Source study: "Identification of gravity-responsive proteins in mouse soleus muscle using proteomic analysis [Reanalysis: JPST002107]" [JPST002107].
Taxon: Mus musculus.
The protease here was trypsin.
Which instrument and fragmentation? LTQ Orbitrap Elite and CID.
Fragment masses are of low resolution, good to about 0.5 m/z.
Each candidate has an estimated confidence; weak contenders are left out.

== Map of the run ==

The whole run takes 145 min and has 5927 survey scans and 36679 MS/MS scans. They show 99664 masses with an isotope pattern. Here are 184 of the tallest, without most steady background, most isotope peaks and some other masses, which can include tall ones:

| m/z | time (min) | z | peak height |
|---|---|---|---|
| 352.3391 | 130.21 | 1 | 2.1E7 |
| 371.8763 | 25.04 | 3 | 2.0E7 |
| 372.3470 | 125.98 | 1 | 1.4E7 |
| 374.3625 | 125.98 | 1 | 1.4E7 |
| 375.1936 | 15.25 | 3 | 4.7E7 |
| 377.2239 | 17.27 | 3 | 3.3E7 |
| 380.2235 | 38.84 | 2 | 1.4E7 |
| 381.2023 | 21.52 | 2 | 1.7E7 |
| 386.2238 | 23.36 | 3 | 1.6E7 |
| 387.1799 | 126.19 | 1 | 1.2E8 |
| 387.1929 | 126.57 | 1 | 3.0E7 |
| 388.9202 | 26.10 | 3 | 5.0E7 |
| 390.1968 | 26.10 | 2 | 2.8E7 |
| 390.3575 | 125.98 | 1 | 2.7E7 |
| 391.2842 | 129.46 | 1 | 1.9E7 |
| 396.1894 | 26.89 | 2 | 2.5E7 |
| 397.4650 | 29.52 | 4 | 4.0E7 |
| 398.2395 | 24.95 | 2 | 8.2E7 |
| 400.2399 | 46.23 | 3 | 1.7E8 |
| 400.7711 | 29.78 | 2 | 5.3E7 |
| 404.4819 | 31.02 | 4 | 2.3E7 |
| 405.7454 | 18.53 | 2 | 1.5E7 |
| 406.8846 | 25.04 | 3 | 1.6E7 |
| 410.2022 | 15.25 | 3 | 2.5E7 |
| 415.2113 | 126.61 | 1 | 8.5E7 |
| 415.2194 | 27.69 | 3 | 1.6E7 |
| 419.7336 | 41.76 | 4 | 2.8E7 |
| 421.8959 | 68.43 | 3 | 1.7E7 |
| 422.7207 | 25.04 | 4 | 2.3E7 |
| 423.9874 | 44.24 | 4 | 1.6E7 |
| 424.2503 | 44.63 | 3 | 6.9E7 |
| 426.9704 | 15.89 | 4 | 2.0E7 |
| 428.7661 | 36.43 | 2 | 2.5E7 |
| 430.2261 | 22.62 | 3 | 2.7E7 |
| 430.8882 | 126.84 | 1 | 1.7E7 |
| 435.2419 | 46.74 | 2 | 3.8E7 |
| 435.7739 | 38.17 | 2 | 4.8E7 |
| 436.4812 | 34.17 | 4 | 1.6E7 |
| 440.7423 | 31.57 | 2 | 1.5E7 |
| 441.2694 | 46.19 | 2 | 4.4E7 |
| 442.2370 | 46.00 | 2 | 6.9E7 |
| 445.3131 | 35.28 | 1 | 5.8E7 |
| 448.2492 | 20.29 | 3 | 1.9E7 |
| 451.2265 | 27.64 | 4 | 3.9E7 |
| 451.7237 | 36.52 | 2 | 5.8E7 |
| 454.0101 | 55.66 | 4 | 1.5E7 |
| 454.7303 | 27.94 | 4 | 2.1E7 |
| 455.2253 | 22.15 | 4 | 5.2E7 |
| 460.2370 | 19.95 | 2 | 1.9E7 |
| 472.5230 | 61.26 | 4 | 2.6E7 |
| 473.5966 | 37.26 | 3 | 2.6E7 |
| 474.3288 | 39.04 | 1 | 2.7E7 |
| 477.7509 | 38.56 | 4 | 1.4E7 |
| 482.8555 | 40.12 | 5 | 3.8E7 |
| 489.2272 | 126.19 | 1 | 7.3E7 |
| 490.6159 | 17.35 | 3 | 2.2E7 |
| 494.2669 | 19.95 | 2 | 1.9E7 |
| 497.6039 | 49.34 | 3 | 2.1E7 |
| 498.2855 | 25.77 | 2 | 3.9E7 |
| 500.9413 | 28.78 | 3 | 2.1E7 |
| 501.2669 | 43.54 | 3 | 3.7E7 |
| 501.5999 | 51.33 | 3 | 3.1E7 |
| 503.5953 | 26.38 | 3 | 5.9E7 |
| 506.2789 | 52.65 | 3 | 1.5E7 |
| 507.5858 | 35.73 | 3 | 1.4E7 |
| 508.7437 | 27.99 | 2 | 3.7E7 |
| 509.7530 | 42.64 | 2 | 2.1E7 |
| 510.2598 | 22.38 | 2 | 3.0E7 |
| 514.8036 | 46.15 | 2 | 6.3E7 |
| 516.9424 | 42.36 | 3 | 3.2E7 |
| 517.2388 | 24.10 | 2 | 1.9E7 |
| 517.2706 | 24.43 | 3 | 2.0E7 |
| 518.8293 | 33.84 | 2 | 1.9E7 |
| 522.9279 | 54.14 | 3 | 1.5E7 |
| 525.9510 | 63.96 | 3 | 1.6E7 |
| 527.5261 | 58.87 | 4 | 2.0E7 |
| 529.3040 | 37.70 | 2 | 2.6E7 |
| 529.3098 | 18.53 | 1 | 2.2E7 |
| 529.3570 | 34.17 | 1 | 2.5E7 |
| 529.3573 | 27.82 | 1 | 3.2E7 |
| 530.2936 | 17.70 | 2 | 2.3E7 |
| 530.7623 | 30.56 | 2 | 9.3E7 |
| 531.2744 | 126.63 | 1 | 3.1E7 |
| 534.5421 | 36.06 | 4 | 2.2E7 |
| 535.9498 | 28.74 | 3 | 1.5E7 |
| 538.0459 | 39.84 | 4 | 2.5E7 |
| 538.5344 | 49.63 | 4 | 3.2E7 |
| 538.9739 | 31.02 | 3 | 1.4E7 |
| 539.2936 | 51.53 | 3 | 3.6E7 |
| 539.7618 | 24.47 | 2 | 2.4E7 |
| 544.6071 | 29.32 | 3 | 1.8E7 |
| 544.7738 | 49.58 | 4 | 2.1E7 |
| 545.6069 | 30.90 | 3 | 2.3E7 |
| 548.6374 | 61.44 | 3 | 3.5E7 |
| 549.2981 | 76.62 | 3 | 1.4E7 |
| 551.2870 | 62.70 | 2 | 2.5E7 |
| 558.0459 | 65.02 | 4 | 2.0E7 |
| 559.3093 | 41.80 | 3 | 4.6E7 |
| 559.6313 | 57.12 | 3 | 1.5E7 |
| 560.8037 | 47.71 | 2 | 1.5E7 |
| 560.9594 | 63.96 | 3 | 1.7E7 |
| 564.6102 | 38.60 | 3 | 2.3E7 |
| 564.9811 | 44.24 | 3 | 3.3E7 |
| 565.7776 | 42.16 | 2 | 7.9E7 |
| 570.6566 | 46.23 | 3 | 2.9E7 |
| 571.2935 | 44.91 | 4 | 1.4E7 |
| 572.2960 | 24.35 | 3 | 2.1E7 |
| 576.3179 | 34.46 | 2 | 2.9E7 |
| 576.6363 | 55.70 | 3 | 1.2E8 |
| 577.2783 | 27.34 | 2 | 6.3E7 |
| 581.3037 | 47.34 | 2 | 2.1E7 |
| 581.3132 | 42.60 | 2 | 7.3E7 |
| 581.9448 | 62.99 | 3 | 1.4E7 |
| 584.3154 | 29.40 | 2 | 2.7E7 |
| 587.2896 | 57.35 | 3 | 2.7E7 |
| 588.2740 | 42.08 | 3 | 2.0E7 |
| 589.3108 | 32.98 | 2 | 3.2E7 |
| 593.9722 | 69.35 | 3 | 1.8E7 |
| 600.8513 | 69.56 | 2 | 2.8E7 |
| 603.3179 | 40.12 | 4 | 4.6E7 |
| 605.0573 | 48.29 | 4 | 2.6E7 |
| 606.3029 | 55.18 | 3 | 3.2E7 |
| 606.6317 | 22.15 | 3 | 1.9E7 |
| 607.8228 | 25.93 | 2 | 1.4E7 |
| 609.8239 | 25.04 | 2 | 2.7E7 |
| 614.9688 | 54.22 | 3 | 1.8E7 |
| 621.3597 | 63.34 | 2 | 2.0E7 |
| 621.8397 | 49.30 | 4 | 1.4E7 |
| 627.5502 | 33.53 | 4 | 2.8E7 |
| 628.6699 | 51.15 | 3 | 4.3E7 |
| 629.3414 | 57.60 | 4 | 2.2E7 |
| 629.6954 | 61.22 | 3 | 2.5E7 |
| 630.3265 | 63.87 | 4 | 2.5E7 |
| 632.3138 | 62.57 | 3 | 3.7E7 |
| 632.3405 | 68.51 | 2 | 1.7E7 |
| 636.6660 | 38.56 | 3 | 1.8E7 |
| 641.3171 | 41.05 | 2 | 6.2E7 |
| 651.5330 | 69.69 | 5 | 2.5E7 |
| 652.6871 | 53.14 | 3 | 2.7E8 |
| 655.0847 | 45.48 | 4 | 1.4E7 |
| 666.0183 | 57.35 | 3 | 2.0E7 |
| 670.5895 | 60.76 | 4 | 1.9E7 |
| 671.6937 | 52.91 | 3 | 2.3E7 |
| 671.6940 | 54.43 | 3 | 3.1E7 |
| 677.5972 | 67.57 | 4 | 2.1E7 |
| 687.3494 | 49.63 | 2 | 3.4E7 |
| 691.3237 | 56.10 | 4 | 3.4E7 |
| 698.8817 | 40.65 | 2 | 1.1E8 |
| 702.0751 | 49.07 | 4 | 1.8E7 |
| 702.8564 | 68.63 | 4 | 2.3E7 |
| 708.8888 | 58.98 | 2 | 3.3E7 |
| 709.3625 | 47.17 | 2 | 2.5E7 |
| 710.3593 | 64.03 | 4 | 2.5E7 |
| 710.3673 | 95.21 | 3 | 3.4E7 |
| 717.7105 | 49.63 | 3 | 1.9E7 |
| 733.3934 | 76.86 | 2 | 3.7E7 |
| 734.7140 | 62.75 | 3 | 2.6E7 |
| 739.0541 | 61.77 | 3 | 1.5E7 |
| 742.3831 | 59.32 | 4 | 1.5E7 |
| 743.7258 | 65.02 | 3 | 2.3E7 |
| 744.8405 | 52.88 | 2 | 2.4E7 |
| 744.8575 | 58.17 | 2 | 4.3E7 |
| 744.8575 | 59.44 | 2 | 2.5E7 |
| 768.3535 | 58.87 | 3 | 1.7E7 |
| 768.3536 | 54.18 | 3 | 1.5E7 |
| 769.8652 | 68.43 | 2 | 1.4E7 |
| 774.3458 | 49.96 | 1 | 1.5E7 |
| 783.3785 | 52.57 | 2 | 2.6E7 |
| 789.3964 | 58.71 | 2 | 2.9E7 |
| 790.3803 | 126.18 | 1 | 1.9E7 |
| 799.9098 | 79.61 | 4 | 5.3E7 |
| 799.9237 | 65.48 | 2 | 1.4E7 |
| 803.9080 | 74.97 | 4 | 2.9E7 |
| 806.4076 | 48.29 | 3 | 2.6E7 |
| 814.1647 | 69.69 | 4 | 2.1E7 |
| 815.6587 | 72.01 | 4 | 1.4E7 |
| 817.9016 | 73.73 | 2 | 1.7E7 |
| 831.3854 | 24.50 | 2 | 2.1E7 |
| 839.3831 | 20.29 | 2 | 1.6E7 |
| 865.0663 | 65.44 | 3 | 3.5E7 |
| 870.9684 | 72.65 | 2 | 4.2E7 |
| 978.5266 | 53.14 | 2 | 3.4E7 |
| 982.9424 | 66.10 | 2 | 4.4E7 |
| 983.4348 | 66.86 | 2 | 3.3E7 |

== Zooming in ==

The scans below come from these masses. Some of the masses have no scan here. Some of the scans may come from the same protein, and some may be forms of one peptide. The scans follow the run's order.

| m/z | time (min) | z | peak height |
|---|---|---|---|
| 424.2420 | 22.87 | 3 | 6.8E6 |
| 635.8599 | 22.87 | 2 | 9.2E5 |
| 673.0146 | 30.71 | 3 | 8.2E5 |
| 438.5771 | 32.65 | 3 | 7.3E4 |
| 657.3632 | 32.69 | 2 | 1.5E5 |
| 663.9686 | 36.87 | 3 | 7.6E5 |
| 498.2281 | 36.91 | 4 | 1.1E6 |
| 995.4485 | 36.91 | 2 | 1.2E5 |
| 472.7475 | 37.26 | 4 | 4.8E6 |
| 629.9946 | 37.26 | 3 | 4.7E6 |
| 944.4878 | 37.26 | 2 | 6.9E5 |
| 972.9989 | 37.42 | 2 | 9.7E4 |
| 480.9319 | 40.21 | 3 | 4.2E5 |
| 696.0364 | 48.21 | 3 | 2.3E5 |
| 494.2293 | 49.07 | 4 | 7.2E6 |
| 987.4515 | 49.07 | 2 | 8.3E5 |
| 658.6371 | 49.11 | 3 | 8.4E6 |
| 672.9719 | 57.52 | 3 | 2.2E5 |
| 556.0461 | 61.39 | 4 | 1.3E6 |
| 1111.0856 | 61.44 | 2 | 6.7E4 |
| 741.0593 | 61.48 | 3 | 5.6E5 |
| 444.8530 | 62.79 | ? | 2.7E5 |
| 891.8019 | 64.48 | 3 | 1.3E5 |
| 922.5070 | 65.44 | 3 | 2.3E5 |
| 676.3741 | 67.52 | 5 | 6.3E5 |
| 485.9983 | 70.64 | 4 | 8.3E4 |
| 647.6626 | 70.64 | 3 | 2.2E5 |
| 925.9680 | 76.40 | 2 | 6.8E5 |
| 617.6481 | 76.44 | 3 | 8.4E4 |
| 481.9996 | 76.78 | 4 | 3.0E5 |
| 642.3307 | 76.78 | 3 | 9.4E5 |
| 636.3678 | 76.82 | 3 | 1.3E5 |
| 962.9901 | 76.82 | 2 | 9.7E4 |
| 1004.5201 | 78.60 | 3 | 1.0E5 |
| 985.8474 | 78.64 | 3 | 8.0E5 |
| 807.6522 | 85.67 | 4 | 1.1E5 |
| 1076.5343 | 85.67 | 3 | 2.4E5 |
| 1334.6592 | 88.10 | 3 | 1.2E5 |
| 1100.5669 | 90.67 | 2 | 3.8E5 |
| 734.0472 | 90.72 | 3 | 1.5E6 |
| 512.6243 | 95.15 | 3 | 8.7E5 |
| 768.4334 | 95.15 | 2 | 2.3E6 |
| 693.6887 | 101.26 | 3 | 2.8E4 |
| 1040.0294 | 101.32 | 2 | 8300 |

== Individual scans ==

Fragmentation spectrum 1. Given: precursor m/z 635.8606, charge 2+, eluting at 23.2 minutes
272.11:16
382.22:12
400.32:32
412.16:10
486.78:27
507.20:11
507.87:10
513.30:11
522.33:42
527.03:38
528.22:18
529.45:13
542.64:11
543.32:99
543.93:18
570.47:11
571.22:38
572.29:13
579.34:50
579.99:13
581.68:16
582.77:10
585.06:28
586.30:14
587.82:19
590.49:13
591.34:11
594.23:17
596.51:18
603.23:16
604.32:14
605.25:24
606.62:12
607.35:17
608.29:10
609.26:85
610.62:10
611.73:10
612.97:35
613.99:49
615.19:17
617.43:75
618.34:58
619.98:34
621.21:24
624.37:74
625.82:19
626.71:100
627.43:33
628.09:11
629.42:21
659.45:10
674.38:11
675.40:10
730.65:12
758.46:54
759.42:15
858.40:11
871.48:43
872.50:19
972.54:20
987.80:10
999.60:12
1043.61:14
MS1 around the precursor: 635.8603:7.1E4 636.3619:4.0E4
Identified fragments: 272.11 is y2; 629.42 is y5; 758.46 is y6; 972.54 is y8; 486.78 is y8^2; 1043.61 is y9; 522.33 is y9^2; 579.34 is y10^2; 513.30 is b5; 999.60 is b9; 624.37 is b6-18; 382.22 is b4-18 or y3-18; 400.32 is y3 or b4; 871.48 is y7 or b8; 626.71 is precursor-18^2; 759.42 is y6+i
Call: INATLETKQPR
Estimated probability: 99%
Source protein: Myosin-7 (Myh7, Q91Z83) (or a close relative)

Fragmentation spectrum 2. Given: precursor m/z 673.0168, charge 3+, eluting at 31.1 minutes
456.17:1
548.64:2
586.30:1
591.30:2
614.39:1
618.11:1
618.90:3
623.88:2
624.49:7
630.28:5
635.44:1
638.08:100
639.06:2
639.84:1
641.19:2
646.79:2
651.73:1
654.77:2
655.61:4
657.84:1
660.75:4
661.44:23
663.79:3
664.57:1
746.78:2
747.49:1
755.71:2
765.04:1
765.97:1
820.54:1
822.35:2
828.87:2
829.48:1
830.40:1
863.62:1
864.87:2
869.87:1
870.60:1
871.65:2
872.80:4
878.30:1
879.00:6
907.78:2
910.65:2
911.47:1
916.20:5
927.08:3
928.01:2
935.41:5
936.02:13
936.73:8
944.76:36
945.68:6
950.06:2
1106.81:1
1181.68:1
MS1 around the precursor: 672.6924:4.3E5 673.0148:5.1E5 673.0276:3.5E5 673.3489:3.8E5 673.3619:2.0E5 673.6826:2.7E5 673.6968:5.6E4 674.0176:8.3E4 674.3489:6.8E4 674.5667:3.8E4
Identified fragments: 944.76 is y17^2; 822.35 is b15^2; 879.00 is b16^2; 927.08 is b17-18^2; 936.02 is b17^2 or y17-18^2
Call: KGSSFQTVSALHREN(+0.98)LNK
Estimated probability: 60%
Also possible: KGSSFQTVSALHRENLN(+0.98)K (prob. 15%); KGSSFQ(+0.98)TVSALHRENLNK (prob. 5%)
The site of the modification is ambiguous.
Source protein: Myosin-7 (Myh7, Q91Z83) (or a close relative)

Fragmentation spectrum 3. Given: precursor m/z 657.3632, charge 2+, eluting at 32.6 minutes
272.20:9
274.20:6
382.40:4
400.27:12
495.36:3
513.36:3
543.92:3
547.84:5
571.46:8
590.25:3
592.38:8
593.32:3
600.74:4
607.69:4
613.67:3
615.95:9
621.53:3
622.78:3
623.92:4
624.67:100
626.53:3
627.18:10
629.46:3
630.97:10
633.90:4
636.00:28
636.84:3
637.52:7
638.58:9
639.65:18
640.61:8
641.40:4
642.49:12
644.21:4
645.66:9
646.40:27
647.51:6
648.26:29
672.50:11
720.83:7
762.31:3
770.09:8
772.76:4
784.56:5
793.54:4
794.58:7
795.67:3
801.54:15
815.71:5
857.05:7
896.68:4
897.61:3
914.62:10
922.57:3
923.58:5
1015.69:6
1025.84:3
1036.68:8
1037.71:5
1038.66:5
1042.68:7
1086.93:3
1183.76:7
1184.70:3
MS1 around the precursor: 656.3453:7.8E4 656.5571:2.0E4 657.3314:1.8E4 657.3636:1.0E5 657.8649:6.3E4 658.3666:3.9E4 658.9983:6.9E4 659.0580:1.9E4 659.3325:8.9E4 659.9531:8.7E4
Compared with scan 1, the neutral mass is about 43.01 Da heavier. The peaks in common include scan 1's b5 and y2. Moved by the same mass, divided by the ion's charge: that scan's b9 to 1042.68, y5 to 672.50, y6 to 801.54, y8 to 1015.69, y9^2 to 543.92.
Identified fragments: 272.20 is y2; 571.46 is y4; 672.50 is y5; 801.54 is y6; 1015.69 is y8; 543.92 is y9^2; 513.36 is b5; 642.49 is b6; 1042.68 is b9; 784.56 is y6-17; 1183.76 is y10-17; 495.36 is b5-18; 400.27 is y3 or b4; 914.62 is y7 or b8; 648.26 is precursor-18^2; 1184.70 is y10-17+i
Call: INATLETK(+43.01)QPR
Estimated probability: 90%
Source protein: Myosin-7 (Myh7, Q91Z83) (or a close relative)

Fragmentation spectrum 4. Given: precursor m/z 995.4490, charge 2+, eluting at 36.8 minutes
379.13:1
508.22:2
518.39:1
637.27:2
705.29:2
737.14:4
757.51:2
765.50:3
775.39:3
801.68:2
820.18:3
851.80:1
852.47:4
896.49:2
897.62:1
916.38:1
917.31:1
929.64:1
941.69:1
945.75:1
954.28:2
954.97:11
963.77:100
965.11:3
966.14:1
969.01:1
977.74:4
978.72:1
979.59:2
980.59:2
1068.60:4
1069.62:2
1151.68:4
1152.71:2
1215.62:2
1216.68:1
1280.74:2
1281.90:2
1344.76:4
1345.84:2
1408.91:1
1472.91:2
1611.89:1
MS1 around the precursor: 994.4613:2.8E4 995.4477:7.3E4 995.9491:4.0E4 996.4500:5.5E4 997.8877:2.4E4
Identified fragments: 637.27 is y5; 765.50 is y6; 896.49 is y7; 1068.60 is y9; 1215.62 is y10; 1344.76 is y11; 737.14 is y12^2; 775.39 is b7; 897.62 is y7+i; 1069.62 is y9+i; 1216.68 is y10+i; 1345.84 is y11+i
Call: SAETEKEM(+15.99)ATMKEEFGR
Estimated probability: 95%
Source protein: Myosin-7 (Myh7, Q91Z83)

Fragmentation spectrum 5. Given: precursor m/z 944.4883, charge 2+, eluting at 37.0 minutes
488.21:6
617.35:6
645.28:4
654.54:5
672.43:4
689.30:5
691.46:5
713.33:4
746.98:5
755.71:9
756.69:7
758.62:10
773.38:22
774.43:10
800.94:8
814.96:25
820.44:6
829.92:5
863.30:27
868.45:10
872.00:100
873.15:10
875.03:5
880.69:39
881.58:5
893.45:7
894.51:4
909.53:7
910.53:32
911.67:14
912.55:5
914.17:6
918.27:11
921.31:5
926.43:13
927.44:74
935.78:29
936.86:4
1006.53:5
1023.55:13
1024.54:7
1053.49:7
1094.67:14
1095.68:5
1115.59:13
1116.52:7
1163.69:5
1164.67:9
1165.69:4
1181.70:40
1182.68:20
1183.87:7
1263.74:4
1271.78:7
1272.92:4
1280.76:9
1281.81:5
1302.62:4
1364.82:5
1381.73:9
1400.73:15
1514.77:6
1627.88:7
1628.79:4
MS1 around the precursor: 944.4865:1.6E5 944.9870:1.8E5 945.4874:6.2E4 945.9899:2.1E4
Identified fragments: 488.21 is y4; 617.35 is y5; 773.38 is y6; 910.53 is y7; 1023.55 is y8; 1094.67 is y9; 1181.70 is y10; 1280.76 is y11; 1381.73 is y12; 691.46 is y12^2; 755.71 is y13^2; 1115.59 is b11; 1271.78 is b12; 1400.73 is b13; 1514.77 is b14; 1627.88 is b15; 893.45 is y7-17; 1006.53 is y8-17; 1163.69 is y10-18; 1164.67 is y10-17; 1263.74 is y11-17; 1364.82 is y12-17; 689.30 is b7-18; 935.78 is precursor-18^2; 774.43 is y6+i; 894.51 is y7-17+i; 911.67 is y7+i; 1024.54 is y8+i; 1095.68 is y9+i; 1116.52 is b11+i; 1165.69 is y10-17+i; 1182.68 is y10+i; 1272.92 is b12+i; 1281.81 is y11+i; 1628.79 is b15+i
Call: GSSFQTVSALHRENLNK
Estimated probability: 99%
Source protein: Myosin-7 (Myh7, Q91Z83) (or a close relative)

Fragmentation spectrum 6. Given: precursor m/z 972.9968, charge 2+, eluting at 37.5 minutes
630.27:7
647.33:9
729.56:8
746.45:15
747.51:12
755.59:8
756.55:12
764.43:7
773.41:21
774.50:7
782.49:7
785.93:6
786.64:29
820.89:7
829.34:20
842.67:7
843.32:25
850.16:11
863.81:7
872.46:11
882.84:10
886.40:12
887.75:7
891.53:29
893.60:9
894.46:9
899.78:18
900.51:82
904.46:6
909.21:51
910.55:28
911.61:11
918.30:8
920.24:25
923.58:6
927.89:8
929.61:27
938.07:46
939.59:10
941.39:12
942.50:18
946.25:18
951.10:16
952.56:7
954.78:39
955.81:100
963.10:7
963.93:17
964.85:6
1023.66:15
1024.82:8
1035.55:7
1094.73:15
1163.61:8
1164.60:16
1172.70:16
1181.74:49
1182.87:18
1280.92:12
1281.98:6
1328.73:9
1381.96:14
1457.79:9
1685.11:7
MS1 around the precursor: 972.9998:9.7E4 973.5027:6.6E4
Against scan 5, this peptide measures about 57.02 Da heavier. The peaks in common include scan 5's y6, y7, y8, y9, y10, y11 and y12. Moved by the same mass: that scan's b11 to 1172.70, b12 to 1328.73, b13 to 1457.79, b15 to 1685.11.
Identified fragments: 773.41 is y6; 910.55 is y7; 1023.66 is y8; 1094.73 is y9; 1181.74 is y10; 1280.92 is y11; 1381.96 is y12; 872.46 is y15^2; 764.43 is b7; 1035.55 is b10; 1172.70 is b11; 1328.73 is b12; 1457.79 is b13; 729.56 is b13^2; 786.64 is b14^2; 1685.11 is b15; 756.55 is y6-17; 893.60 is y7-17; 647.33 is b6-18; 746.45 is b7-18; 904.46 is b9-18; 755.59 is y13^2 or y6-18; 963.93 is precursor-18^2; 774.50 is y6+i; 911.61 is y7+i; 1024.82 is y8+i; 1182.87 is y10+i; 1281.98 is y11+i
Call: (+57.02)-GSSFQTVSALHRENLNK
Estimated probability: 65%
Source protein: Myosin-7 (Myh7, Q91Z83) (or a close relative), if the peptide is right

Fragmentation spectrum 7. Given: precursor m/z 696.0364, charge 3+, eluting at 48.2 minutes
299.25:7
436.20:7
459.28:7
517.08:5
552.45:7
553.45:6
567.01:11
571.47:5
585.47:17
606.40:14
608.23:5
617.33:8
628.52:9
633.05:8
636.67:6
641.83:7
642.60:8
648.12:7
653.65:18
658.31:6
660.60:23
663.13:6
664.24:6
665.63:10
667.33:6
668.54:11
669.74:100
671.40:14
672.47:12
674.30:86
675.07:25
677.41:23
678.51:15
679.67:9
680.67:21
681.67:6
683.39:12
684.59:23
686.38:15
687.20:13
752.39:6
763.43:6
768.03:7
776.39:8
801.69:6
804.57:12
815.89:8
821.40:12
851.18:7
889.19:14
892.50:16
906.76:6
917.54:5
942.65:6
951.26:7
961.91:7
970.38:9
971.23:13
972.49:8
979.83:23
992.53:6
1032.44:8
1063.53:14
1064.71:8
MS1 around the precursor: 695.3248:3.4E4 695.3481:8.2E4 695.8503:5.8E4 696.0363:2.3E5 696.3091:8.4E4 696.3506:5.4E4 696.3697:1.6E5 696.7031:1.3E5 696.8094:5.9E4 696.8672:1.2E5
Identified fragments: 552.45 is y4; 804.57 is y6; 917.54 is y7; 1032.44 is y8; 851.18 is y14^2; 951.26 is y16^2; 979.83 is y17^2; 653.65 is y17^3; 571.47 is b5; 684.59 is b6; 585.47 is b11^2; 768.03 is b14^2; 889.19 is b16^2; 671.40 is y5-18; 970.38 is b17^2 or y17-18^2
Call: KGAEK(+57.02)LLGSLDIDHNQYK
Estimated probability: 60%
Also possible: (+57.02)-KGAEKLLGSLDIDHNQYK (prob. 15%); KGAE(+57.02)KLLGSLDIDHNQYK (prob. 10%); K(+57.02)GAEKLLGSLDIDHNQYK (prob. 5%)
The site of the modification is ambiguous.
Source protein: Myosin-7 (Myh7, Q91Z83) (or a close relative)

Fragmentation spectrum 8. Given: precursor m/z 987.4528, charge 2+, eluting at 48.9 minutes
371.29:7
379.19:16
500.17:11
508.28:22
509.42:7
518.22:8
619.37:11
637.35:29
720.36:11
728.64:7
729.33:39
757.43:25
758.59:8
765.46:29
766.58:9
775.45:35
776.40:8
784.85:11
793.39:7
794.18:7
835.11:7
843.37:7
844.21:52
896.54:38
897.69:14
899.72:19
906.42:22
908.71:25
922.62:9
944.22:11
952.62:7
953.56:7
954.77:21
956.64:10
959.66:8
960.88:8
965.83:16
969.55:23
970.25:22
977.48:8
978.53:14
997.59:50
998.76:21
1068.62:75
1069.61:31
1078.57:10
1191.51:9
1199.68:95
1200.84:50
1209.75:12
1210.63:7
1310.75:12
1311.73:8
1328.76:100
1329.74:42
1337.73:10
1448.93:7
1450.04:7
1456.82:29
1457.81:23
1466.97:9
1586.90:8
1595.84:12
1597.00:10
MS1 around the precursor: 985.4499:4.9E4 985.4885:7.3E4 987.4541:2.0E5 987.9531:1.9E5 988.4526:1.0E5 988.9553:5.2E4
Against scan 4, this peptide measures about 15.99 Da lighter. The peaks in common include that scan's b7, y5, y6, y7 and y9. Shifted by that mass, divided by the ion's charge: scan 4's y10 to 1199.68, y11 to 1328.76, y12^2 to 729.33.
Identified fragments: 379.19 is y3; 508.28 is y4; 637.35 is y5; 765.46 is y6; 896.54 is y7; 997.59 is y8; 1068.62 is y9; 1199.68 is y10; 1328.76 is y11; 1456.82 is y12; 729.33 is y12^2; 793.39 is y13^2; 844.21 is y14^2; 908.71 is y15^2; 944.22 is y16^2; 518.22 is b5; 775.45 is b7; 906.42 is b8; 977.48 is b9; 1078.57 is b10; 1209.75 is b11; 1337.73 is b12; 1595.84 is b14; 619.37 is y5-18; 1310.75 is y11-18; 835.11 is y14-18^2; 371.29 is b4-18; 500.17 is b5-18; 757.43 is b7-18; 959.66 is b9-18; 1191.51 is b11-18; 1448.93 is b13-18; 978.53 is precursor-18^2; 509.42 is y4+i; 758.59 is b7-18+i; 766.58 is y6+i; 776.40 is b7+i; 897.69 is y7+i; 998.76 is y8+i; 1069.61 is y9+i; 1200.84 is y10+i; 1210.63 is b11+i; 1329.74 is y11+i; 1450.04 is b13-18+i; 1457.81 is y12+i; 1597.00 is b14+i
Call: SAETEKEMATMKEEFGR
Estimated probability: 99%
Source protein: Myosin-7 (Myh7, Q91Z83)

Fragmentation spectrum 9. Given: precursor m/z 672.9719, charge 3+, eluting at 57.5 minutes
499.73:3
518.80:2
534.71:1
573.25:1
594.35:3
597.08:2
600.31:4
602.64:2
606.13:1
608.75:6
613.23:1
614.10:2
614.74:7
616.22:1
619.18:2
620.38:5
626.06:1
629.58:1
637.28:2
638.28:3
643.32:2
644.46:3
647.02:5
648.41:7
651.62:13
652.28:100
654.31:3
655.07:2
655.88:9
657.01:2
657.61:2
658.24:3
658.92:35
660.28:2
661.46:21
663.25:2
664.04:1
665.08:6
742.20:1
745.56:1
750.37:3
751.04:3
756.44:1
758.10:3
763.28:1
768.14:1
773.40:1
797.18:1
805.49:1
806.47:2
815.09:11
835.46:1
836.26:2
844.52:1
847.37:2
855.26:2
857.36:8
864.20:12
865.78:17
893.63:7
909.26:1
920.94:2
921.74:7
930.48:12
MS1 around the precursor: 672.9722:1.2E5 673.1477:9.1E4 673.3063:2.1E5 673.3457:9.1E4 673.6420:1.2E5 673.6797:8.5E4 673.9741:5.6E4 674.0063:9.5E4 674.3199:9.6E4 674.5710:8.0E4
Compared with scan 8, the neutral mass is about 43.00 Da heavier. Moved by the same mass, divided by the ion's charge: scan 8's y12^2 to 750.37, y13^2 to 815.09, y14^2 to 865.78.
Identified fragments: 600.31 is y10^2; 750.37 is y12^2; 815.09 is y13^2; 865.78 is y14^2; 655.88 is y11-18^2; 661.46 is a6
Call: SAETEK(+43.01)EMATMKEEFGR
Estimated probability: 85%
Source protein: Myosin-7 (Myh7, Q91Z83)

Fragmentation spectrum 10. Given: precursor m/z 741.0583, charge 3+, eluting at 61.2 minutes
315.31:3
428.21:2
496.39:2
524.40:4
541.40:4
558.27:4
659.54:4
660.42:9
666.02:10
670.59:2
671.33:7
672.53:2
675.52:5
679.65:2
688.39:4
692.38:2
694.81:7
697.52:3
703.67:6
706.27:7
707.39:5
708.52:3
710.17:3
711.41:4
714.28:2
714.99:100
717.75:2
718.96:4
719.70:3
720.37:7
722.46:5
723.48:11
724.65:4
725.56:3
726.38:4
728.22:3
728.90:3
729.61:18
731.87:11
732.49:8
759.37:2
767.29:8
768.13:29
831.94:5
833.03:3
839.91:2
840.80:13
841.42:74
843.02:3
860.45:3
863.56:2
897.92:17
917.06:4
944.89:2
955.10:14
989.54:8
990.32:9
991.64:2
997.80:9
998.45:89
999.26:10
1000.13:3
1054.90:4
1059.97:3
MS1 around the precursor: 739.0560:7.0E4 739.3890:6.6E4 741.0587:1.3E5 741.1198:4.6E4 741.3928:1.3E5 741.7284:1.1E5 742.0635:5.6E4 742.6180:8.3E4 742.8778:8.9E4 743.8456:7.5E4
Identified fragments: 731.87 is y15^2; 767.29 is y16^2; 841.42 is y17^2; 897.92 is y18^2; 998.45 is y20^2; 428.21 is b4; 541.40 is b5; 688.39 is b6; 759.37 is b7; 917.06 is b18^2; 660.42 is a6; 666.02 is y14-18^2 or y20^3
Call: LLSNLFANYAGADAPADKGKGK
Estimated probability: 90%
Source protein: Myosin-7 (Myh7, Q91Z83)

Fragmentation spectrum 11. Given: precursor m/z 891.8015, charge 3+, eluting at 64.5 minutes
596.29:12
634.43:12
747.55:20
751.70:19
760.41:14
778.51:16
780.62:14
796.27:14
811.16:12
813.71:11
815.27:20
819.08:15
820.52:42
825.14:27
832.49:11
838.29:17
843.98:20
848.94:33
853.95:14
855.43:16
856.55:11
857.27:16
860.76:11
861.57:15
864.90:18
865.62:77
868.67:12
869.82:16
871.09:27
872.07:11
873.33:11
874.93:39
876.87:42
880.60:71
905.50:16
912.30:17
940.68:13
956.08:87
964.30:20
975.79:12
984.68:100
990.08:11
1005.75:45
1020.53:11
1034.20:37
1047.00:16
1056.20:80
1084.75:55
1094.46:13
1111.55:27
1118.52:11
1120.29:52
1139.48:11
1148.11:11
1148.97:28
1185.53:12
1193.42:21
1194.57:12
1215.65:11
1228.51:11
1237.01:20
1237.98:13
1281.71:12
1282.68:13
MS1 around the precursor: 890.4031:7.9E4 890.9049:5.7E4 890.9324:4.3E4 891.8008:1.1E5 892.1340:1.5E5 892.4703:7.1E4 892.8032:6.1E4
Identified fragments: 634.43 is y5; 747.55 is y6; 848.94 is y13^2; 940.68 is y15^2; 1148.11 is y19^2; 865.62 is b9; 964.30 is b17^2; 1020.53 is b18^2
Call: GSSFQTVSALHRENLNK(+57.02)LMTNLR
Estimated probability: 25%
Also possible: GSSFQTVSALH(+57.02)RENLNKLMTNLR (prob. 5%)
The site of the modification is ambiguous.
Source protein: Myosin-7 (Myh7, Q91Z83), if the peptide is right

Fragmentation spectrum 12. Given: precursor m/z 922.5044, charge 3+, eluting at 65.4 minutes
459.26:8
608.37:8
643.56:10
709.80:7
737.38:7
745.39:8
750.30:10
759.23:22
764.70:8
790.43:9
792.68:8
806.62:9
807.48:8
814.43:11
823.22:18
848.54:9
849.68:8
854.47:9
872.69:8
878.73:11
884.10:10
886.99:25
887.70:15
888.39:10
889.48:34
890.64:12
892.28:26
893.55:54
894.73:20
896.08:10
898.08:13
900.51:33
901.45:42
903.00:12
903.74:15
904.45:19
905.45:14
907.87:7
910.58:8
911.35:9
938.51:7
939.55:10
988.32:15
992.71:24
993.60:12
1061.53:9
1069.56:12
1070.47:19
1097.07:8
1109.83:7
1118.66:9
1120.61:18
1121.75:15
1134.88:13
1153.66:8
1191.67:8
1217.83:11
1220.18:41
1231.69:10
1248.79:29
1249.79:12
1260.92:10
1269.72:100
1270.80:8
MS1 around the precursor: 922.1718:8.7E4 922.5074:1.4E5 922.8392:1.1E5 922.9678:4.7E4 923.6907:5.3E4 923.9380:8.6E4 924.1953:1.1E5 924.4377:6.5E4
Identified fragments: 459.26 is y5; 643.56 is y7; 806.62 is y8; 893.55 is y9; 992.71 is y10; 1120.61 is y11; 1248.79 is y12; 888.39 is y17^2; 938.51 is y18^2; 988.32 is y19^2; 1069.56 is y20^2; 790.43 is b7; 889.48 is b8; 1118.66 is b10; 709.80 is b13^2; 759.23 is b14^2; 823.22 is b15^2; 886.99 is b16^2; 1061.53 is b19^2; 1097.07 is b20^2; 1153.66 is b21^2; 1217.83 is b23^2; 1231.69 is y12-17; 890.64 is b8+i; 894.73 is y9+i; 993.60 is y10+i; 1121.75 is y11+i; 1249.79 is y12+i
Call: VKVGNEYVTKGQNVQQVSYAIGALAK isolated at M+1
Estimated probability: 65%
Also possible: VKVGNEYVTKGQN(+0.98)VQQVSYAIGALAK (prob. 10%); VKVGNEYVTKGQ(+0.98)NVQQVSYAIGALAK (prob. 10%)
Source protein: Myosin-7 (Myh7, Q91Z83)

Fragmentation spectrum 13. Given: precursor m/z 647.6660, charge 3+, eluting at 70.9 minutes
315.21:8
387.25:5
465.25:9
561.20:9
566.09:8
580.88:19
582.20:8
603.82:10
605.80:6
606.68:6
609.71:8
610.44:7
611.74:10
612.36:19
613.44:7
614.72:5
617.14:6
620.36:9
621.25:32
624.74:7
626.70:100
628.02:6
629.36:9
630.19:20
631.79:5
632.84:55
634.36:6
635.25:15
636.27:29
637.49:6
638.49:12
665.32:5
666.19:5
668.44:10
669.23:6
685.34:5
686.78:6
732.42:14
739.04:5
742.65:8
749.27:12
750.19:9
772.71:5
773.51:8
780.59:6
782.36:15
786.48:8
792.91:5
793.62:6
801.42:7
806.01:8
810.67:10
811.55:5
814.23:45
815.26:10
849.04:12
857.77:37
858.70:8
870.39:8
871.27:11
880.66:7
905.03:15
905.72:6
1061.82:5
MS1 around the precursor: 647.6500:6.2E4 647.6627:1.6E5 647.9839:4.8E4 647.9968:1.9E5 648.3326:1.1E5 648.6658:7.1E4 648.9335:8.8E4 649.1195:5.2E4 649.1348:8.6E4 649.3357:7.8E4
Identified fragments: 465.25 is y4; 612.36 is y5; 749.27 is y6; 561.20 is y10^2; 611.74 is y11^2; 668.44 is y12^2; 814.23 is y14^2; 870.39 is y15^2; 580.88 is y15^3; 609.71 is y16^3; 315.21 is b3; 1061.82 is b10; 739.04 is b13^2; 905.03 is y16-18^2; 732.42 is y13^2 or y6-17; 613.44 is y5+i
Call: NSIYKLTGAIMHFGNM(+15.99)K
Estimated probability: 90%
Source protein: Myosin-7 (Myh7, Q91Z83)

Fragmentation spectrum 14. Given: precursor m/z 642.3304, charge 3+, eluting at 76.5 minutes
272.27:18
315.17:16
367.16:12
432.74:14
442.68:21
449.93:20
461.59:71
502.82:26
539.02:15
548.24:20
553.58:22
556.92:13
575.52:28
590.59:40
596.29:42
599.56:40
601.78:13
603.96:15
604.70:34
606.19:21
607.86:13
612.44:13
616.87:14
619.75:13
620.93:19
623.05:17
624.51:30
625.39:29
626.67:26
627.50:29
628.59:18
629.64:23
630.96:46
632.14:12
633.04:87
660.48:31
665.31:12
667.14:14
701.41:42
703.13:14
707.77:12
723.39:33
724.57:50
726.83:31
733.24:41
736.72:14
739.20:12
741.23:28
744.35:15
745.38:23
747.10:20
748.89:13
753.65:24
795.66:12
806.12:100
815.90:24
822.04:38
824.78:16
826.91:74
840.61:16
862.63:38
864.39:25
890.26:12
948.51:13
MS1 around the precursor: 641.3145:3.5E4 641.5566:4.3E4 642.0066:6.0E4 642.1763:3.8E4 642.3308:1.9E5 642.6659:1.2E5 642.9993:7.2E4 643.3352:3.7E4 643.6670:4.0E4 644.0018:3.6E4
Relative to scan 13, this peptide measures about 16.01 Da lighter. Recurring here: that scan's b3 and b13^2. Moved by the same mass, divided by the ion's charge: scan 13's y5 to 596.29, y6 to 733.24, y10^2 to 553.58, y11^2 to 603.96, y12^2 to 660.48.
Identified fragments: 596.29 is y5; 733.24 is y6; 864.39 is y7; 553.58 is y10^2; 603.96 is y11^2; 660.48 is y12^2; 724.57 is y13^2; 806.12 is y14^2; 862.63 is y15^2; 604.70 is y16^3; 315.17 is b3; 606.19 is b5; 948.51 is b9; 665.31 is b12^2; 739.20 is b13^2; 890.26 is b16^2; 701.41 is b6-18
Call: NSIYKLTGAIMHFGNMK
Estimated probability: 99%
Source protein: Myosin-7 (Myh7, Q91Z83)

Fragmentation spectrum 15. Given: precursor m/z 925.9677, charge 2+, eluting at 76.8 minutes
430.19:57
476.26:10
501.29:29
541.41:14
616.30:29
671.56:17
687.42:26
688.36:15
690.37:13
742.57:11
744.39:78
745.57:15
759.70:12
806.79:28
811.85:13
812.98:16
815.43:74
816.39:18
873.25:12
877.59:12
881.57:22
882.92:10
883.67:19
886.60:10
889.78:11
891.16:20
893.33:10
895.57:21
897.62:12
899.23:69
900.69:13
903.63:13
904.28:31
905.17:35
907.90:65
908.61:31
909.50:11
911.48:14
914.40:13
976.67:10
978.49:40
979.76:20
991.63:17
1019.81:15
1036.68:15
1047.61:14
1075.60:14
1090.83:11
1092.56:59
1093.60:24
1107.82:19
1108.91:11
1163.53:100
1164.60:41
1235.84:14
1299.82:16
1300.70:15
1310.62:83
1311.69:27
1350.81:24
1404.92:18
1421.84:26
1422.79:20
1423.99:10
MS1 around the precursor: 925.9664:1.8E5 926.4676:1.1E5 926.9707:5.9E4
Identified fragments: 430.19 is y4; 501.29 is y5; 616.30 is y6; 687.42 is y7; 744.39 is y8; 815.43 is y9; 978.49 is y10; 1092.56 is y11; 1163.53 is y12; 1310.62 is y13; 812.98 is y16^2; 541.41 is b5; 1036.68 is b9; 1350.81 is b13; 1421.84 is b14; 745.57 is y8+i; 816.39 is y9+i; 1093.60 is y11+i; 1311.69 is y13+i; 1422.79 is b14+i
Call: LLSNLFANYAGADAPADK
Estimated probability: 99%
Source protein: Myosin-7 (Myh7, Q91Z83)

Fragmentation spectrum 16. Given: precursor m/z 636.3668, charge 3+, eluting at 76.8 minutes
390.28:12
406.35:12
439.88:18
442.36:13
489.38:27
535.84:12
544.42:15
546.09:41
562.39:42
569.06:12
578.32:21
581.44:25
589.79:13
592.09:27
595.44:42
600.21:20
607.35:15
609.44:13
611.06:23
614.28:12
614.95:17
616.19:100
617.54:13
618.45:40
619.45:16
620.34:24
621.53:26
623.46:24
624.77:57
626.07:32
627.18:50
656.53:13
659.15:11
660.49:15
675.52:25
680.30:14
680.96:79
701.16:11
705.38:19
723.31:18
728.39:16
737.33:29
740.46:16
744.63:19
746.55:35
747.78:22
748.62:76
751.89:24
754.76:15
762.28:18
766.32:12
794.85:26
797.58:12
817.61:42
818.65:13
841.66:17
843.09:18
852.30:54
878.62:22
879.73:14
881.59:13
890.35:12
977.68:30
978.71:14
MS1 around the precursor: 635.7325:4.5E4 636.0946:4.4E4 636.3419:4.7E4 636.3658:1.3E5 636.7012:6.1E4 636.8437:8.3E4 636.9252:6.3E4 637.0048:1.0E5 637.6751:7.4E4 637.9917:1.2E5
Identified fragments: 390.28 is y3; 562.39 is y5; 675.52 is y6; 746.55 is y7; 817.61 is y8; 624.77 is y12^2; 660.49 is b5; 878.62 is b7; 439.88 is b7^2; 977.68 is b8; 489.38 is b8^2; 546.09 is b9^2; 581.44 is b10^2; 544.42 is y5-18; 818.65 is y8+i; 879.73 is b7+i; 978.71 is b8+i
Call: RVIQYFAVIAAIGDRSK
Estimated probability: 99%
Source protein: Myosin-7 (Myh7, Q91Z83)

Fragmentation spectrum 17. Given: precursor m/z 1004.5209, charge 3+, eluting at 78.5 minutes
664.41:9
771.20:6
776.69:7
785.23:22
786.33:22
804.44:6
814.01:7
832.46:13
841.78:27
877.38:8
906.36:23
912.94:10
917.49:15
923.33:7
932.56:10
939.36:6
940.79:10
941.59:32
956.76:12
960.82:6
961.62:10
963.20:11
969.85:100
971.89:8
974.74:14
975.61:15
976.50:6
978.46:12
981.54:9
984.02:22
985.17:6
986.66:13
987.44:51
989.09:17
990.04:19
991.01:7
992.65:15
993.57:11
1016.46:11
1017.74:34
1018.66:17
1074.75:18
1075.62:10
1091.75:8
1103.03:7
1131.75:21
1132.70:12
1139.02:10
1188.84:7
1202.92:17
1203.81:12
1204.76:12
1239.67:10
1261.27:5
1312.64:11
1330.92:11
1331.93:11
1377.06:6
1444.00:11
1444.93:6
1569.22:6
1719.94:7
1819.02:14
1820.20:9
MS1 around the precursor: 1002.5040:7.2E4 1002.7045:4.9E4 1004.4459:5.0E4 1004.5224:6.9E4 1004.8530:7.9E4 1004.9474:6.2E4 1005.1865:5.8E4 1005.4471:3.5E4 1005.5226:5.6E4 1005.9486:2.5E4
Identified fragments: 1017.74 is y10; 1131.75 is y11; 1202.92 is y12; 1330.92 is y13; 1444.00 is y14; 664.41 is b12^2; 785.23 is b14^2; 841.78 is b15^2; 1139.02 is b21^2; 1312.64 is b24^2; 1091.75 is y21-18^2; 1331.93 is b25-18^2; 1018.66 is y10+i; 1132.70 is y11+i; 1203.81 is y12+i; 1444.93 is y14+i
Call: (+57.02)-KDQTPGKGTLEDQIIQANPALEAFGNAK
Estimated probability: 10%
Also possible: KDQTPGK(+57.02)GTLEDQIIQANPALEAFGNAK (prob. 5%); K(+57.02)DQTPGKGTLEDQIIQANPALEAFGNAK (prob. 5%); KDQTPGKGTLE(+57.02)DQIIQANPALEAFGNAK (prob. 5%)
The site of the modification is ambiguous.
Source protein: Myosin-7 (Myh7, Q91Z83), if the peptide is right

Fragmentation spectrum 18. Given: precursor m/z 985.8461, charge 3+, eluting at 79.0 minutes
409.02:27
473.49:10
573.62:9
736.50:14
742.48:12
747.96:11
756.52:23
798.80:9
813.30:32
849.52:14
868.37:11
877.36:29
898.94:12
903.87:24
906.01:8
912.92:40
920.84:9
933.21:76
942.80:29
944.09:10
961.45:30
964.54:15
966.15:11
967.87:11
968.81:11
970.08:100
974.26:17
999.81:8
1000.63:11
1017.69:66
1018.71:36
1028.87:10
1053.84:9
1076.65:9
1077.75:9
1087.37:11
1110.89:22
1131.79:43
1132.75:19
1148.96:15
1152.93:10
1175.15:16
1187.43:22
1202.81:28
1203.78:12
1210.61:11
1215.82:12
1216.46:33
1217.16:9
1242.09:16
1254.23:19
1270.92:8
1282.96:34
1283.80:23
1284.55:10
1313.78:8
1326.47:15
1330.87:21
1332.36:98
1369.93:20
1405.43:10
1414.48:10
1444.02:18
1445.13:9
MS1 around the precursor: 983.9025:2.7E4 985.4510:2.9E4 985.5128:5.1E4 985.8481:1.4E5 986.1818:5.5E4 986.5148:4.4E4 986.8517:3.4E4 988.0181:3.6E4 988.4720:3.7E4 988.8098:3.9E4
Identified fragments: 736.50 is y7; 849.52 is y8; 1017.69 is y10; 1131.79 is y11; 1202.81 is y12; 1330.87 is y13; 1444.02 is y14; 1414.48 is y27^2; 473.49 is b4; 1270.92 is b12; 813.30 is b15^2; 912.92 is b17^2; 970.08 is b18^2; 1110.89 is b21^2; 1175.15 is b22^2; 1369.93 is b26^2; 1000.63 is y10-17; 1313.78 is y13-17; 1405.43 is b27^2 or y27-18^2; 1132.75 is y11+i; 1203.78 is y12+i; 1445.13 is y14+i
Call: KDQTPGKGTLEDQ(+0.98)IIQANPALEAFGNAK
Estimated probability: 75%
Also possible: KDQTPGKGTLEDQIIQ(+0.98)ANPALEAFGNAK (prob. 10%)
The site of the modification is ambiguous.
Source protein: Myosin-7 (Myh7, Q91Z83)

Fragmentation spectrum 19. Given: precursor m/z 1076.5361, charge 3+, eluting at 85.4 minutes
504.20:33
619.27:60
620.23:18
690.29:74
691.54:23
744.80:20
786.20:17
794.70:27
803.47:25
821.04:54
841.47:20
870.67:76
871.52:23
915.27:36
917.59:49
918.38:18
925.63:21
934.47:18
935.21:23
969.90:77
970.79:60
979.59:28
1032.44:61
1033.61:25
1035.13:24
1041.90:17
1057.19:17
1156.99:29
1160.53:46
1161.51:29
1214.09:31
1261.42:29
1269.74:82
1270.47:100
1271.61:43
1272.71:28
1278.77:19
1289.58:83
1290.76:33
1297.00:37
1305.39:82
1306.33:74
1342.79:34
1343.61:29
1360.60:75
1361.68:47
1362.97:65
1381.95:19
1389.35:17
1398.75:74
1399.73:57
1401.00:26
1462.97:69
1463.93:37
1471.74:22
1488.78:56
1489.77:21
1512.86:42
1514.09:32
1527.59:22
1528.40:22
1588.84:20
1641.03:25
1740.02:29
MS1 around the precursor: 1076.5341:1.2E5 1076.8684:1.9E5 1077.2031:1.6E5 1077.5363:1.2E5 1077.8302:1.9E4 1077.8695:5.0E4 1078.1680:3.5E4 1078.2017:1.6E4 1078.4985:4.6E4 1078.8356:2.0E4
Identified fragments: 504.20 is y4; 619.27 is y5; 690.29 is y6; 803.47 is y7; 917.59 is y8; 1032.44 is y9; 1160.53 is y10; 1289.58 is y11; 1360.60 is y12; 1488.78 is y13; 744.80 is y13^2; 794.70 is y14^2; 915.27 is y16^2; 1214.09 is y21^2; 1278.77 is y22^2; 1342.79 is y23^2; 1512.86 is b13; 821.04 is b14^2; 1740.02 is b15; 870.67 is b15^2; 934.47 is b16^2; 969.90 is b17^2; 1269.74 is b22^2; 1305.39 is b23^2; 1362.97 is b24^2; 1462.97 is b26^2; 1527.59 is b27^2; 925.63 is b16-18^2; 1389.35 is b25-18^2; 620.23 is y5+i; 1033.61 is y9+i; 1161.51 is y10+i; 1290.76 is y11+i; 1361.68 is y12+i; 1489.77 is y13+i
Call: MVSLLQEKNDLQLQVQAEQDNLADAEER
Estimated probability: 99%
Source protein: Myosin-7 (Myh7, Q91Z83)

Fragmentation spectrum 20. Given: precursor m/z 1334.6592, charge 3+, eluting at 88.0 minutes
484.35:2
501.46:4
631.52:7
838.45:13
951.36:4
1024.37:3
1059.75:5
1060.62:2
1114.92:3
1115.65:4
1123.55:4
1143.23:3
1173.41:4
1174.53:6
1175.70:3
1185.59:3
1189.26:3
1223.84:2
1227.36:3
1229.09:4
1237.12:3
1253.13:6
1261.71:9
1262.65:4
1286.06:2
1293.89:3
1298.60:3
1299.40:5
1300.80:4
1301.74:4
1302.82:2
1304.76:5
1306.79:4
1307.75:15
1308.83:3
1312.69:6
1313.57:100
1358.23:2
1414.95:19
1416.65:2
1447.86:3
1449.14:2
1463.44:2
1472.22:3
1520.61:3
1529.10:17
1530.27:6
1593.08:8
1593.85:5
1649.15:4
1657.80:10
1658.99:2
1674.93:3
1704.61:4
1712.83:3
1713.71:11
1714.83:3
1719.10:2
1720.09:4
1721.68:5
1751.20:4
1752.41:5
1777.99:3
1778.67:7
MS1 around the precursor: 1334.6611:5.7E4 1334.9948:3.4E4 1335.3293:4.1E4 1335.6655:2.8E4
Identified fragments: 501.46 is y4; 1261.71 is y10; 631.52 is y10^2; 1447.86 is y12; 1674.93 is y14; 1123.55 is y19^2; 1237.12 is y21^2; 1293.89 is y22^2; 1358.23 is y23^2; 1414.95 is y24^2; 1472.22 is y25^2; 1529.10 is y26^2; 1778.67 is y30^2; 1174.53 is b10; 1416.65 is b12; 1313.57 is b23^2; 484.35 is y4-17; 1713.71 is y29-17^2; 1175.70 is b10+i; 1262.65 is y10+i
Call: M(+15.99)VSLLQEKNDLQ(+0.98)LQVQAEQDNLADAEERC(+57.02)DQLIK
Estimated probability: 60%
Also possible: M(+15.99)VSLLQEKNDLQLQVQAEQDN(+0.98)LADAEERC(+57.02)DQLIK (prob. 15%)
The site of the modification is ambiguous.
Source protein: Myosin-7 (Myh7, Q91Z83), if the peptide is right

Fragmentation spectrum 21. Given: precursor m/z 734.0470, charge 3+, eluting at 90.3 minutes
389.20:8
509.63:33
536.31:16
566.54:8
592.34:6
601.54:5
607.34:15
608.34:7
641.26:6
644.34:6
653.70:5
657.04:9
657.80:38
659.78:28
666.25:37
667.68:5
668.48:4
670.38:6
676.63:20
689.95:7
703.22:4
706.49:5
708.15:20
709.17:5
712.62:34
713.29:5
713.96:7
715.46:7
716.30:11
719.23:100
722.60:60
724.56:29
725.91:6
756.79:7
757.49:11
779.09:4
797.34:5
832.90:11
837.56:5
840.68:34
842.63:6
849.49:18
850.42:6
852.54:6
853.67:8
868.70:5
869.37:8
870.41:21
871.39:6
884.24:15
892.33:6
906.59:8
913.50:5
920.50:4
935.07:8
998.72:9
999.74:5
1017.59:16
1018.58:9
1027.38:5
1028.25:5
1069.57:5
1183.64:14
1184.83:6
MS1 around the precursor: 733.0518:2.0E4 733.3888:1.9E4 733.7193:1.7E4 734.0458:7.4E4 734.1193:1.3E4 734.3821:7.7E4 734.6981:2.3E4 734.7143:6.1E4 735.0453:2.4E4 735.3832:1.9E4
Identified fragments: 389.20 is y4; 536.31 is y5; 607.34 is y6; 849.49 is y8; 920.50 is y9; 1017.59 is y10; 509.63 is y10^2; 566.54 is y11^2; 666.25 is y13^2; 722.60 is y14^2; 779.09 is y15^2; 644.34 is b6; 757.49 is b7; 870.41 is b8; 1069.57 is b10; 1183.64 is b11; 592.34 is b11^2; 676.63 is b13^2; 832.90 is b16^2; 906.59 is b17^2; 935.07 is b18^2; 657.04 is y13-18^2; 852.54 is b8-18; 608.34 is y6+i; 850.42 is y8+i; 871.39 is b8+i; 1018.58 is y10+i; 1184.83 is b11+i
Call: GTLEDQIIQANPALEAFGNAK
Estimated probability: 99%
Source protein: Myosin-7 (Myh7, Q91Z83) (or a close relative)

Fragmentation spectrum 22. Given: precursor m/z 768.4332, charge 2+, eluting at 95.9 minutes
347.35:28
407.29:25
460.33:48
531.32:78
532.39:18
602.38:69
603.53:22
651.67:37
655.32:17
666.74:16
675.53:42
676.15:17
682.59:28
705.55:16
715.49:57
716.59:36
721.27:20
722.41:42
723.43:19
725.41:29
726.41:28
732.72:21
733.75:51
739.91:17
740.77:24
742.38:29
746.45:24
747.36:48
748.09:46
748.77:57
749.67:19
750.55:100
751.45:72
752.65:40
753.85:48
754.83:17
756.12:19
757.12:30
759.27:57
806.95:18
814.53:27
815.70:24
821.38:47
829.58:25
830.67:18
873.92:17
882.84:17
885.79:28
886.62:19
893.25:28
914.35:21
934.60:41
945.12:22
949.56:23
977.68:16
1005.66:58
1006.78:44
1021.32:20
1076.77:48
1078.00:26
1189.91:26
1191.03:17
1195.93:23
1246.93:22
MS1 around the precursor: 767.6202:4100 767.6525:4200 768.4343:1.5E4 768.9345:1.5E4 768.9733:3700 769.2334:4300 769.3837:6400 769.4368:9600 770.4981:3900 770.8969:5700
Identified fragments: 347.35 is y3; 460.33 is y4; 531.32 is y5; 602.38 is y6; 715.49 is y7; 814.53 is y8; 722.41 is b6; 821.38 is b7; 934.60 is b8; 1005.66 is b9; 1076.77 is b10; 1246.93 is b12; 977.68 is a9; 759.27 is precursor-18^2; 532.39 is y5+i; 603.53 is y6+i; 723.43 is b6+i; 1006.78 is b9+i
Call: VIQYFAVIAAIGDR
Estimated probability: 99%
Source protein: Myosin-7 (Myh7, Q91Z83)

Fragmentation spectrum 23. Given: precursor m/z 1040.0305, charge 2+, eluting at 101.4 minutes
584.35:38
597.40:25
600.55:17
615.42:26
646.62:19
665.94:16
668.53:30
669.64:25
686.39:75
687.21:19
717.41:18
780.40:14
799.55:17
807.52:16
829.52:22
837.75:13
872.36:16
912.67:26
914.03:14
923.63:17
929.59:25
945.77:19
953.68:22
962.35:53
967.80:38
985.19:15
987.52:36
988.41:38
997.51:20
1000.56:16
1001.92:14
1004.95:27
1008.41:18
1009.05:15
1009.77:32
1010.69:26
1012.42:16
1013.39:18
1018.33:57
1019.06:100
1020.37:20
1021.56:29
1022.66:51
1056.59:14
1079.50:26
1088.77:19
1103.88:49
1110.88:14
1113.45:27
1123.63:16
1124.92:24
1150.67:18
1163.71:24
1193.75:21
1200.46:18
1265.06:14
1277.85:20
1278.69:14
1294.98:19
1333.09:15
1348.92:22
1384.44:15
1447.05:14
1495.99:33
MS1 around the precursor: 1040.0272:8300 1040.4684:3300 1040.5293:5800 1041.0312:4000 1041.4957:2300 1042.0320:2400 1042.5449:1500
Identified fragments: 615.42 is y6; 686.39 is y7; 872.36 is y9; 929.59 is y10; 1000.56 is y11; 1163.71 is y12; 1277.85 is y13; 1495.99 is y15; 962.35 is y19^2; 584.35 is b5; 1079.50 is b9; 1150.67 is b10; 597.40 is y6-18; 668.53 is y7-18; 687.21 is y7+i
Call: (+43.01)-LLSNLFANYAGADAPADKGK
Estimated probability: 90%
Source protein: Myosin-7 (Myh7, Q91Z83)

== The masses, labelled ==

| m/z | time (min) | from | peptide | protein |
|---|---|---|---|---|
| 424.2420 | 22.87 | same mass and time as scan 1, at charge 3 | INATLETKQPR | Myh7 (or a close relative) |
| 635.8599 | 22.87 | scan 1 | INATLETKQPR | Myh7 (or a close relative) |
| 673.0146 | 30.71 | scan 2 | KGSSFQTVSALHREN(+0.98)LNK (site uncertain) | Myh7 (or a close relative) |
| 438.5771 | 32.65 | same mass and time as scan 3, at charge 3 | INATLETK(+43.01)QPR | Myh7 (or a close relative) |
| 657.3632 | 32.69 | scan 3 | INATLETK(+43.01)QPR | Myh7 (or a close relative) |
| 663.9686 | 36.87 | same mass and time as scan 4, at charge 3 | SAETEKEM(+15.99)ATMKEEFGR | Myh7 |
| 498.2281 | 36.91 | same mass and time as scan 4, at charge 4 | SAETEKEM(+15.99)ATMKEEFGR | Myh7 |
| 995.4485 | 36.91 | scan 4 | SAETEKEM(+15.99)ATMKEEFGR | Myh7 |
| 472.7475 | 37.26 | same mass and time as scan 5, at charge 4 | GSSFQTVSALHRENLNK | Myh7 (or a close relative) |
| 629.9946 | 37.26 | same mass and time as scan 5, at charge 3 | GSSFQTVSALHRENLNK | Myh7 (or a close relative) |
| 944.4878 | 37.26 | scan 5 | GSSFQTVSALHRENLNK | Myh7 (or a close relative) |
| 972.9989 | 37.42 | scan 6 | (+57.02)-GSSFQTVSALHRENLNK (uncertain) | Myh7 (or a close relative), if the peptide is right |
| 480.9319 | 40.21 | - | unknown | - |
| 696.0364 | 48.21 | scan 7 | KGAEK(+57.02)LLGSLDIDHNQYK (site uncertain) | Myh7 (or a close relative) |
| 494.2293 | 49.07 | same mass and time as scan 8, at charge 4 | SAETEKEMATMKEEFGR | Myh7 |
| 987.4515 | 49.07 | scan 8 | SAETEKEMATMKEEFGR | Myh7 |
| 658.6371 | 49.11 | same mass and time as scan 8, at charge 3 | SAETEKEMATMKEEFGR | Myh7 |
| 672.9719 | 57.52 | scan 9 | SAETEK(+43.01)EMATMKEEFGR | Myh7 |
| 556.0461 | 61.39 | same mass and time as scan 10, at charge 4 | LLSNLFANYAGADAPADKGKGK | Myh7 |
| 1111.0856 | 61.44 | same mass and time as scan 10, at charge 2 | LLSNLFANYAGADAPADKGKGK | Myh7 |
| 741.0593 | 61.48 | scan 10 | LLSNLFANYAGADAPADKGKGK | Myh7 |
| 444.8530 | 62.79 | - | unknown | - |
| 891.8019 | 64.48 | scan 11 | GSSFQTVSALHRENLNK(+57.02)LMTNLR (only a guess) | Myh7, if the peptide is right |
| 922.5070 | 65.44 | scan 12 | VKVGNEYVTKGQNVQQVSYAIGALAK isolated at M+1 (modification uncertain) | Myh7 |
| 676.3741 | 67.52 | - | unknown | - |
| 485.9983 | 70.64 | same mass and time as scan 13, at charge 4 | NSIYKLTGAIMHFGNM(+15.99)K | Myh7 |
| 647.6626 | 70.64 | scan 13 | NSIYKLTGAIMHFGNM(+15.99)K | Myh7 |
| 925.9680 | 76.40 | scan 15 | LLSNLFANYAGADAPADK | Myh7 |
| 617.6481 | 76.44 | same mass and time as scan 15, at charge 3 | LLSNLFANYAGADAPADK | Myh7 |
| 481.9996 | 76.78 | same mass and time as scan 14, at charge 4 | NSIYKLTGAIMHFGNMK | Myh7 |
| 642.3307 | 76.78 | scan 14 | NSIYKLTGAIMHFGNMK | Myh7 |
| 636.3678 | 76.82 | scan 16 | RVIQYFAVIAAIGDRSK | Myh7 |
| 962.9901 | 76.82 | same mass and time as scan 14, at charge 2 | NSIYKLTGAIMHFGNMK | Myh7 |
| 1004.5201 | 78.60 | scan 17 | (+57.02)-KDQTPGKGTLEDQIIQANPALEAFGNAK (only a guess) | Myh7, if the peptide is right |
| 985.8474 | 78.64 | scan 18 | KDQTPGKGTLEDQ(+0.98)IIQANPALEAFGNAK (site uncertain) | Myh7 |
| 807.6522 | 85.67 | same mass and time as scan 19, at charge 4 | MVSLLQEKNDLQLQVQAEQDNLADAEER | Myh7 |
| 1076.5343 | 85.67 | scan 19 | MVSLLQEKNDLQLQVQAEQDNLADAEER | Myh7 |
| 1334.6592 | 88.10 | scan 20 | M(+15.99)VSLLQEKNDLQ(+0.98)LQVQAEQDNLADAEERC(+57.02)DQLIK (uncertain) | Myh7, if the peptide is right |
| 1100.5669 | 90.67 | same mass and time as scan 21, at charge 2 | GTLEDQIIQANPALEAFGNAK | Myh7 (or a close relative) |
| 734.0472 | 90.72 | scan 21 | GTLEDQIIQANPALEAFGNAK | Myh7 (or a close relative) |
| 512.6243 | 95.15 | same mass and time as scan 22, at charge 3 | VIQYFAVIAAIGDR | Myh7 |
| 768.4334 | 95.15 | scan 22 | VIQYFAVIAAIGDR | Myh7 |
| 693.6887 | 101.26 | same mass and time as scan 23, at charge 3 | (+43.01)-LLSNLFANYAGADAPADKGK | Myh7 |
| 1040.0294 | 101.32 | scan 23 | (+43.01)-LLSNLFANYAGADAPADKGK | Myh7 |

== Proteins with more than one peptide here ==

- Scans 1, 2, 3, 4, 5, 7, 8, 9, 10, 12, 13, 14, 15, 16, 18, 19, 21, 22 and 23: 15 peptides of Myosin-7 (Myh7, Q91Z83). These scans cover residues 190-234, 347-363, 404-429, 443-453, 616-637, 640-657, 740-757, 842-858 and 877-904 of its 1935 residues. 5 of the peptides could also come from a close relative. Scans 6, 11, 17 and 20 may belong here too.